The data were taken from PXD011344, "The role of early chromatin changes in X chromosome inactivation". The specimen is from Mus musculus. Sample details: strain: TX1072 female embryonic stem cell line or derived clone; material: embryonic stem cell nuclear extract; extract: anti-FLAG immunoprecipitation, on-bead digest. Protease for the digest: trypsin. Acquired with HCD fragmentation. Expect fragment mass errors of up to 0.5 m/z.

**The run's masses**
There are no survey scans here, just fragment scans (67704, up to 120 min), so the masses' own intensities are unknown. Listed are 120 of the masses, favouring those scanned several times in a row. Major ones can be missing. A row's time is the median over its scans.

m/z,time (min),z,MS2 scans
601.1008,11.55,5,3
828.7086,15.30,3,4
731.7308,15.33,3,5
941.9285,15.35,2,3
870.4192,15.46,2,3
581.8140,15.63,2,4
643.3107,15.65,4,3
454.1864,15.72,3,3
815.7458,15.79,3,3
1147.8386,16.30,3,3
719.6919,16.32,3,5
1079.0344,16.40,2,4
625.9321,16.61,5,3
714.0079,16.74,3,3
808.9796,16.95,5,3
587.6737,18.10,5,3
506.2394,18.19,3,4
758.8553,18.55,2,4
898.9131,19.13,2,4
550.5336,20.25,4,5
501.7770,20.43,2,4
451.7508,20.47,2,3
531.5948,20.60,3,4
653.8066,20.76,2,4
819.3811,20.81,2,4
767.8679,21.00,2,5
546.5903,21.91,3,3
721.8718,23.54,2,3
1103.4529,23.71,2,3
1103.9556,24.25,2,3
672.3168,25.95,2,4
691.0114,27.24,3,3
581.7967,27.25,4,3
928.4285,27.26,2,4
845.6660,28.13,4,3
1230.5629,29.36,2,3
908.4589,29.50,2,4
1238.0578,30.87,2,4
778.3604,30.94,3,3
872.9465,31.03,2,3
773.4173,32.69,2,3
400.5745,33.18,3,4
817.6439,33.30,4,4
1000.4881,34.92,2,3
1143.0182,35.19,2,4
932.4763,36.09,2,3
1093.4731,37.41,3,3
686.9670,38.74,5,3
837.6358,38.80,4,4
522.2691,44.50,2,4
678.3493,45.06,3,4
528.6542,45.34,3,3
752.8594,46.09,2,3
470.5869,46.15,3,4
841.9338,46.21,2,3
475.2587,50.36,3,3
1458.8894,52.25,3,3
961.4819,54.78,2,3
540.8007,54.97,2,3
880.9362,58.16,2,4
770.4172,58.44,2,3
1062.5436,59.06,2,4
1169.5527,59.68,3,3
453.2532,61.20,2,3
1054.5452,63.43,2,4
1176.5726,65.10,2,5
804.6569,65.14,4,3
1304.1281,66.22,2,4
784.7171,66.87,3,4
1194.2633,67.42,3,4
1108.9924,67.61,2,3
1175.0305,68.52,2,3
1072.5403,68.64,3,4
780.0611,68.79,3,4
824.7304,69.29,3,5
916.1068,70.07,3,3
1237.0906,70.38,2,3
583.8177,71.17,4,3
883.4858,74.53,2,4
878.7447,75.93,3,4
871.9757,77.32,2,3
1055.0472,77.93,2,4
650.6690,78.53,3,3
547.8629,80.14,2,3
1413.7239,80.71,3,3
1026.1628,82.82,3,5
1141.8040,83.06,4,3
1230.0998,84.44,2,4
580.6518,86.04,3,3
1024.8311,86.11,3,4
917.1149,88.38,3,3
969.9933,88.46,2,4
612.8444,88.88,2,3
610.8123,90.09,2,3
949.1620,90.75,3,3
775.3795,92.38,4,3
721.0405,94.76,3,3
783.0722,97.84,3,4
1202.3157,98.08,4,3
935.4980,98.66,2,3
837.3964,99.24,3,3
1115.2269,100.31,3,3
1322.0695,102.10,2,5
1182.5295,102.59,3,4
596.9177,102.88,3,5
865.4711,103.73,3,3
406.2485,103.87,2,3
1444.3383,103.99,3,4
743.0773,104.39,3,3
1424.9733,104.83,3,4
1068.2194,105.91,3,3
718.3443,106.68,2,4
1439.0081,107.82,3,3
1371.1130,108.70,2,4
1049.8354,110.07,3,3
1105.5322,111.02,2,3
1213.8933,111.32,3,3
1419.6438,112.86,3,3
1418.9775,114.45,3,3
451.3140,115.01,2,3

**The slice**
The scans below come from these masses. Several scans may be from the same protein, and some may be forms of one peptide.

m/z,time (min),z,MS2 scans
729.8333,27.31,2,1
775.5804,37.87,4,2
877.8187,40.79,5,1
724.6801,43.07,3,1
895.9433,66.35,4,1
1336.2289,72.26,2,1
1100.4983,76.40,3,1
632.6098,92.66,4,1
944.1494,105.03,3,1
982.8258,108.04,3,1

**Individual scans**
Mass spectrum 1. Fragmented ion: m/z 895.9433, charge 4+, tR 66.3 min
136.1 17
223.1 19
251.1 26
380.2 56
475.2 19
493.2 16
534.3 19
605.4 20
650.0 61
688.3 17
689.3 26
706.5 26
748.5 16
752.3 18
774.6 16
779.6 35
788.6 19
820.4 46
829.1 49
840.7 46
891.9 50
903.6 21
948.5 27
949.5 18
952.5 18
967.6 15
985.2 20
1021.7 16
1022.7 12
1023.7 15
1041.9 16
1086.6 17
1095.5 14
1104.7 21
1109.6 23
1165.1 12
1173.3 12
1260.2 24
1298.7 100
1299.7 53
Hits: {"TPGDSVSQLARPSHLPLPMGPCYNLQSQASQSGR at M+1": "90%"}
Fragment assignments:
136.1 17 imm Y
223.1 19 unassigned
251.1 26 unassigned
380.2 56 unassigned
475.2 19 unassigned
493.2 16 unassigned
534.3 19 y5
605.4 20 y6
650.0 61 unassigned
688.3 17 unassigned
689.3 26 unassigned
706.5 26 unassigned
748.5 16 b22^3
752.3 18 unassigned
774.6 16 unassigned
779.6 35 unassigned
788.6 19 unassigned
820.4 46 y8
829.1 49 unassigned
840.7 46 b24^3
891.9 50 unassigned
903.6 21 y17-H2O^2
948.5 27 y9
949.5 18 y9 M+1
952.5 18 unassigned
967.6 15 unassigned
985.2 20 unassigned
1021.7 16 b20^2
1022.7 12 unassigned
1023.7 15 unassigned
1041.9 16 y29^3
1086.6 17 unassigned
1095.5 14 b11-NH3
1104.7 21 unassigned
1109.6 23 unassigned
1165.1 12 unassigned
1173.3 12 unassigned
1260.2 24 b24^2
1298.7 100 unassigned
1299.7 53 unassigned

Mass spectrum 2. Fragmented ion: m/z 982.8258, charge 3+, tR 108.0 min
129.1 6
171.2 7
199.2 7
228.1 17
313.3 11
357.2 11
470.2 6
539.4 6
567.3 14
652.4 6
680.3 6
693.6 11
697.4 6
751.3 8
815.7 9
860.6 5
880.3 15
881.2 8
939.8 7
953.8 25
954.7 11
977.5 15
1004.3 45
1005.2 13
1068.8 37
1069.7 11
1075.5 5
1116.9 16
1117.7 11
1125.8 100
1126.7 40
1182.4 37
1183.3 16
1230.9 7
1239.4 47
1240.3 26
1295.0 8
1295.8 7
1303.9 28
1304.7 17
Hits: {"IGGLENLNETFEEDIIQSVLRPSNCR": "99%"}
Fragment assignments:
129.1 6 unassigned
171.2 7 b2
199.2 7 unassigned
228.1 17 b3
313.3 11 a4
357.2 11 unassigned
470.2 6 b5
539.4 6 unassigned
567.3 14 b6-NH3
652.4 6 unassigned
680.3 6 b7-NH3
693.6 11 y12^2
697.4 6 b7
751.3 8 y13^2
815.7 9 y14^2
860.6 5 unassigned
880.3 15 y15^2
881.2 8 unassigned
939.8 7 unassigned
953.8 25 y16^2
954.7 11 unassigned
977.5 15 unassigned
1004.3 45 y17^2
1005.2 13 unassigned
1068.8 37 y18^2
1069.7 11 unassigned
1075.5 5 unassigned
1116.9 16 y19-H2O^2 or y19-NH3^2
1117.7 11 unassigned
1125.8 100 y19^2
1126.7 40 unassigned
1182.4 37 y20^2
1183.3 16 unassigned
1230.9 7 unassigned
1239.4 47 y21^2
1240.3 26 unassigned
1295.0 8 unassigned
1295.8 7 unassigned
1303.9 28 y22^2
1304.7 17 unassigned

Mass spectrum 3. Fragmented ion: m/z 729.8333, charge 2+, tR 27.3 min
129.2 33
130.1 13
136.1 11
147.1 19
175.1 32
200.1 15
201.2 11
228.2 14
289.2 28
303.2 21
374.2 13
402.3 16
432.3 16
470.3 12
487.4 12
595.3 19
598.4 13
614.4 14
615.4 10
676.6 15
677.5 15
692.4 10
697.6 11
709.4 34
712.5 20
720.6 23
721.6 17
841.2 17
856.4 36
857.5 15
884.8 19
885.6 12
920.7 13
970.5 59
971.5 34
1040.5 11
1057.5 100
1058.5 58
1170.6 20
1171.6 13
Hits: {"SSNLSNFNYEQR": "99%"}
Fragment assignments:
129.2 33 unassigned
130.1 13 unassigned
136.1 11 imm Y
147.1 19 a2
175.1 32 b2 or y1
200.1 15 unassigned
201.2 11 unassigned
228.2 14 unassigned
289.2 28 b3
303.2 21 y2
374.2 13 a4
402.3 16 b4
432.3 16 y3
470.3 12 unassigned
487.4 12 unassigned
595.3 19 y4
598.4 13 unassigned
614.4 14 unassigned
615.4 10 unassigned
676.6 15 unassigned
677.5 15 y11-H2O^2
692.4 10 y5-NH3
697.6 11 unassigned
709.4 34 y5
712.5 20 unassigned
720.6 23 unassigned
721.6 17 unassigned
841.2 17 unassigned
856.4 36 y6
857.5 15 y6 M+1
884.8 19 unassigned
885.6 12 unassigned
920.7 13 unassigned
970.5 59 y7
971.5 34 y7 M+1
1040.5 11 y8-NH3
1057.5 100 y8
1058.5 58 y8 M+1
1170.6 20 y9
1171.6 13 y9 M+1

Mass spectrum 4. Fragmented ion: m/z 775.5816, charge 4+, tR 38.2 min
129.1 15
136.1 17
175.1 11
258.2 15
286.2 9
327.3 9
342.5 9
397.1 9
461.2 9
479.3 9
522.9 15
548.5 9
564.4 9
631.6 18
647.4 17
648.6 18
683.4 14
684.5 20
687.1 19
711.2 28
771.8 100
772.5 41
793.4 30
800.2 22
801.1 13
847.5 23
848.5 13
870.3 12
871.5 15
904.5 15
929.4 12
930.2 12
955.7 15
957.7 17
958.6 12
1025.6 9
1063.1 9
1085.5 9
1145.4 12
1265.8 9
Hits: {"NRHCLVNM[Oxidation]QTSCSFD[Dehydrated]SSFSSGEGDHSLR": "10%", "NRHCLVNM[Oxidation]QTSCS[Dehydrated]FDSSFSSGEGDHSLR": "10%", "NRHCLVNM[Oxidation]QTS[Dehydrated]CSFDSSFSSGEGDHSLR": "5%", "NRHCLVNM[Oxidation]QT[Dehydrated]SCSFDSSFSSGEGDHSLR": "5%"}
The fragments leave the site open.
Fragment assignments, assuming the first:
129.1 15 unassigned
136.1 17 unassigned
175.1 11 y1
258.2 15 unassigned
286.2 9 unassigned
327.3 9 unassigned
342.5 9 unassigned
397.1 9 unassigned
461.2 9 unassigned
479.3 9 y9^2
522.9 15 y10^2
548.5 9 unassigned
564.4 9 unassigned
631.6 18 unassigned
647.4 17 unassigned
648.6 18 unassigned
683.4 14 y13^2
684.5 20 y6
687.1 19 unassigned
711.2 28 unassigned
771.8 100 unassigned
772.5 41 unassigned
793.4 30 y22^3
800.2 22 unassigned
801.1 13 unassigned
847.5 23 unassigned
848.5 13 unassigned
870.3 12 unassigned
871.5 15 unassigned
904.5 15 unassigned
929.4 12 unassigned
930.2 12 unassigned
955.7 15 unassigned
957.7 17 y9
958.6 12 y9 M+1
1025.6 9 unassigned
1063.1 9 b19-H2O^2
1085.5 9 unassigned
1145.4 12 unassigned
1265.8 9 unassigned

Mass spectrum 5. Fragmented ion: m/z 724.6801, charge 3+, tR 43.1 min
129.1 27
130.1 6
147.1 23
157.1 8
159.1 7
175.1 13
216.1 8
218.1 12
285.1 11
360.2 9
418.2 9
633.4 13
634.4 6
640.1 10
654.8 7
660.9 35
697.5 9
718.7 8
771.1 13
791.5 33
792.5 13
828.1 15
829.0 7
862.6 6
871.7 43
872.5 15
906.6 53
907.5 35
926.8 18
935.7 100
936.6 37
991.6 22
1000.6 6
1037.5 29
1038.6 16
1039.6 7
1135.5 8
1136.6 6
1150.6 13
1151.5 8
Hits: {"SSQGASNFDKLMDGTSQSLAK": "99%"}
Fragment assignments:
129.1 27 y1-H2O
130.1 6 unassigned
147.1 23 y1 or a2
157.1 8 b2-H2O
159.1 7 unassigned
175.1 13 b2
216.1 8 b5^2
218.1 12 y2
285.1 11 b3-H2O
360.2 9 b4
418.2 9 y4
633.4 13 y6
634.4 6 y6 M+1
640.1 10 y12^2
654.8 7 unassigned
660.9 35 unassigned
697.5 9 y13^2
718.7 8 prec-H2O^3
771.1 13 y14^2
791.5 33 y8
792.5 13 y8 M+1
828.1 15 y15^2
829.0 7 unassigned
862.6 6 y16-H2O^2
871.7 43 y16^2
872.5 15 unassigned
906.6 53 y9
907.5 35 y9 M+1
926.8 18 unassigned
935.7 100 y18^2
936.6 37 unassigned
991.6 22 unassigned
1000.6 6 unassigned
1037.5 29 y10
1038.6 16 y10 M+1
1039.6 7 unassigned
1135.5 8 b11
1136.6 6 b11 M+1
1150.6 13 y11
1151.5 8 y11 M+1

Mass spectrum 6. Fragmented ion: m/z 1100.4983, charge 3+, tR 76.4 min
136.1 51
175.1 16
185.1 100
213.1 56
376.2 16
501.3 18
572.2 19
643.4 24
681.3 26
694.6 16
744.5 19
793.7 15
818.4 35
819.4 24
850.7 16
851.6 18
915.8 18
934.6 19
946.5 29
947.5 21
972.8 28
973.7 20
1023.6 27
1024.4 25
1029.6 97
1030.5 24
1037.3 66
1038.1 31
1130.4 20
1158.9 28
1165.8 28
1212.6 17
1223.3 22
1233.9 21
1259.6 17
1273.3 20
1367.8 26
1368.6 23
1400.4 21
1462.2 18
Hits: {"LVYSTCSLCQEENEDVVQEALQHNSGTFR": "99%"}
Fragment assignments:
136.1 51 imm Y
175.1 16 y1
185.1 100 a2
213.1 56 b2
376.2 16 b3
501.3 18 unassigned
572.2 19 unassigned
643.4 24 unassigned
681.3 26 y6
694.6 16 y12^2
744.5 19 unassigned
793.7 15 y14^2
818.4 35 y7
819.4 24 unassigned
850.7 16 unassigned
851.6 18 unassigned
915.8 18 y16^2
934.6 19 unassigned
946.5 29 y8
947.5 21 y8 M+1
972.8 28 y17^2
973.7 20 unassigned
1023.6 27 unassigned
1024.4 25 unassigned
1029.6 97 unassigned
1030.5 24 unassigned
1037.3 66 y18^2
1038.1 31 unassigned
1130.4 20 y10
1158.9 28 unassigned
1165.8 28 y20^2
1212.6 17 unassigned
1223.3 22 unassigned
1233.9 21 unassigned
1259.6 17 y11
1273.3 20 unassigned
1367.8 26 unassigned
1368.6 23 unassigned
1400.4 21 unassigned
1462.2 18 unassigned

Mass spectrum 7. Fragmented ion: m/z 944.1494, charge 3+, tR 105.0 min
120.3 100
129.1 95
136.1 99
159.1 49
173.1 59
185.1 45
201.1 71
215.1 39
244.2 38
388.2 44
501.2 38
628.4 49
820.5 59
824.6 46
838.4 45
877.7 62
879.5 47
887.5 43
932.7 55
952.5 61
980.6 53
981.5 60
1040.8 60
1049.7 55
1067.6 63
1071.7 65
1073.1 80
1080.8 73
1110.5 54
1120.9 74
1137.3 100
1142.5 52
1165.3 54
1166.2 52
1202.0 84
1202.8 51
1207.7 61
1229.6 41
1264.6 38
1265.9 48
Hits: {"SIVQELQQWAHEFADVKADQFIAR at M+1": "55%"}
Fragment assignments:
120.3 100 imm F
129.1 95 unassigned
136.1 99 unassigned
159.1 49 imm W
173.1 59 a2
185.1 45 unassigned
201.1 71 b2
215.1 39 unassigned
244.2 38 unassigned
388.2 44 unassigned
501.2 38 unassigned
628.4 49 unassigned
820.5 59 y7
824.6 46 unassigned
838.4 45 unassigned
877.7 62 unassigned
879.5 47 unassigned
887.5 43 unassigned
932.7 55 unassigned
952.5 61 y16^2
980.6 53 unassigned
981.5 60 unassigned
1040.8 60 unassigned
1049.7 55 unassigned
1067.6 63 unassigned
1071.7 65 unassigned
1073.1 80 unassigned
1080.8 73 y18^2
1110.5 54 unassigned
1120.9 74 unassigned
1137.3 100 y19^2
1142.5 52 unassigned
1165.3 54 unassigned
1166.2 52 unassigned
1202.0 84 y20^2
1202.8 51 unassigned
1207.7 61 unassigned
1229.6 41 unassigned
1264.6 38 unassigned
1265.9 48 y21^2

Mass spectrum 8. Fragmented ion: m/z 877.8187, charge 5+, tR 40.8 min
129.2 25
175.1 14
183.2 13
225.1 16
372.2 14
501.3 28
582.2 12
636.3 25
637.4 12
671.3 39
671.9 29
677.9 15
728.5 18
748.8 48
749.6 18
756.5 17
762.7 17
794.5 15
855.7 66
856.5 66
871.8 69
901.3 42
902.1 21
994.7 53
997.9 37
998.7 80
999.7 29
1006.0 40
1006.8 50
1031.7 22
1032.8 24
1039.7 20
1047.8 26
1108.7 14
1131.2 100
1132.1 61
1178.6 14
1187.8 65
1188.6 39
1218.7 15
Hits: {"KGATEEEQQDSGSEPRGDEDDIPLGPQSNVSLLDQHQHLK at M+1": "60%"}
Fragment assignments:
129.2 25 b3^2 or y1-H2O
175.1 14 unassigned
183.2 13 unassigned
225.1 16 unassigned
372.2 14 unassigned
501.3 28 b9^2
582.2 12 unassigned
636.3 25 unassigned
637.4 12 unassigned
671.3 39 unassigned
671.9 29 unassigned
677.9 15 unassigned
728.5 18 unassigned
748.8 48 unassigned
749.6 18 unassigned
756.5 17 unassigned
762.7 17 unassigned
794.5 15 unassigned
855.7 66 unassigned
856.5 66 unassigned
871.8 69 unassigned
901.3 42 y16^2
902.1 21 unassigned
994.7 53 unassigned
997.9 37 unassigned
998.7 80 unassigned
999.7 29 unassigned
1006.0 40 y18^2
1006.8 50 unassigned
1031.7 22 unassigned
1032.8 24 unassigned
1039.7 20 unassigned
1047.8 26 unassigned
1108.7 14 unassigned
1131.2 100 b21^2
1132.1 61 unassigned
1178.6 14 b22-H2O^2
1187.8 65 b22^2
1188.6 39 unassigned
1218.7 15 y10

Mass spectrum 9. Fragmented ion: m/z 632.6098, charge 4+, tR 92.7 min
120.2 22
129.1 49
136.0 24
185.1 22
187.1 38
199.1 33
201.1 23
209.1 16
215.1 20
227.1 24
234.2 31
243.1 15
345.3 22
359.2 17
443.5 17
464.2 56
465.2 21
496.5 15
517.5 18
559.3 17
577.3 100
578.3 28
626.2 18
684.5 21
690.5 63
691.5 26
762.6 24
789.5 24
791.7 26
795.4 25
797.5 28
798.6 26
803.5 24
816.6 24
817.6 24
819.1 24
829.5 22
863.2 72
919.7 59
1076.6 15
Hits: {"LKTLPDEVLTKEVEELILTESK": "99%"}
Fragment assignments:
120.2 22 unassigned
129.1 49 y1-H2O
136.0 24 unassigned
185.1 22 unassigned
187.1 38 unassigned
199.1 33 unassigned
201.1 23 unassigned
209.1 16 unassigned
215.1 20 unassigned
227.1 24 unassigned
234.2 31 y2
243.1 15 unassigned
345.3 22 y3-H2O
359.2 17 unassigned
443.5 17 unassigned
464.2 56 y4
465.2 21 y4 M+1
496.5 15 unassigned
517.5 18 unassigned
559.3 17 y5-H2O
577.3 100 y5
578.3 28 y5 M+1
626.2 18 unassigned
684.5 21 b12^2
690.5 63 y6
691.5 26 y6 M+1
762.6 24 unassigned
789.5 24 b14-H2O^2
791.7 26 unassigned
795.4 25 unassigned
797.5 28 b7
798.6 26 unassigned
803.5 24 y7
816.6 24 y14^2
817.6 24 unassigned
819.1 24 unassigned
829.5 22 unassigned
863.2 72 b15^2
919.7 59 b16^2
1076.6 15 unassigned

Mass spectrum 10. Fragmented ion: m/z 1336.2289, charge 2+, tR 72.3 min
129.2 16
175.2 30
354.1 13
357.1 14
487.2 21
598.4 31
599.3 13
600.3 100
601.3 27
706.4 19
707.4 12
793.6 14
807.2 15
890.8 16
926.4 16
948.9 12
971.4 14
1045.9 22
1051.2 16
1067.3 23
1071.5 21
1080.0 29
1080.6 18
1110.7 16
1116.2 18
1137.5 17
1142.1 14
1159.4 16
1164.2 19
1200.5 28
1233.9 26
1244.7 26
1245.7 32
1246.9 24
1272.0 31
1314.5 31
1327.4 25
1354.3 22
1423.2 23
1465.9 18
Hits: {"LLTPSPPLPEPERVVTSAADIPQSR at M+1": "90%"}
Fragment assignments:
129.2 16 unassigned
175.2 30 y1
354.1 13 unassigned
357.1 14 unassigned
487.2 21 y4
598.4 31 unassigned
599.3 13 unassigned
600.3 100 y5
601.3 27 y5 M+1
706.4 19 b7
707.4 12 unassigned
793.6 14 unassigned
807.2 15 unassigned
890.8 16 unassigned
926.4 16 y9-H2O or y17^2
948.9 12 unassigned
971.4 14 unassigned
1045.9 22 unassigned
1051.2 16 unassigned
1067.3 23 unassigned
1071.5 21 unassigned
1080.0 29 y20^2
1080.6 18 unassigned
1110.7 16 unassigned
1116.2 18 unassigned
1137.5 17 unassigned
1142.1 14 unassigned
1159.4 16 unassigned
1164.2 19 unassigned
1200.5 28 unassigned
1233.9 26 unassigned
1244.7 26 unassigned
1245.7 32 unassigned
1246.9 24 unassigned
1272.0 31 b12
1314.5 31 unassigned
1327.4 25 unassigned
1354.3 22 unassigned
1423.2 23 unassigned
1465.9 18 unassigned

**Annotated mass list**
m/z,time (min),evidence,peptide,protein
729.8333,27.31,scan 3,SSNLSNFNYEQR,Api5
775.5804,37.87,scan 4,NRHCLVNM[Oxidation]QTSCSFD[Dehydrated]SSFSSGEGDHSLR (only a guess),"Wapl, if the peptide is right"
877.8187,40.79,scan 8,KGATEEEQQDSGSEPRGDEDDIPLGPQSNVSLLDQHQHLK at M+1 (uncertain),"Ddx41, if the peptide is right"
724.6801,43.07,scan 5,SSQGASNFDKLMDGTSQSLAK,Wapl
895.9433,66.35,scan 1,TPGDSVSQLARPSHLPLPMGPCYNLQSQASQSGR at M+1,Amer1
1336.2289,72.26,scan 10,LLTPSPPLPEPERVVTSAADIPQSR at M+1,Prr11
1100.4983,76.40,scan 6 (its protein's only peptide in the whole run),LVYSTCSLCQEENEDVVQEALQHNSGTFR,Nsun5 (rests on one peptide)
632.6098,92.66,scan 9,LKTLPDEVLTKEVEELILTESK,Api5
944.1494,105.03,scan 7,SIVQELQQWAHEFADVKADQFIAR at M+1 (uncertain),"Rnf213, if the peptide is right"
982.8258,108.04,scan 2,IGGLENLNETFEEDIIQSVLRPSNCR,Wapl

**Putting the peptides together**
- Scans 2 and 5: 2 peptides of Wings apart-like protein homolog (Wapl, Q65Z40). These scans cover residues 277-302 and 312-332 of its 1200 residues. Scan 4 may belong here too.
- Scans 3 and 9: 2 peptides of Apoptosis inhibitor 5 (Api5, Q3UYQ4). These scans cover residues 159-180 and 489-500 of its 524 residues.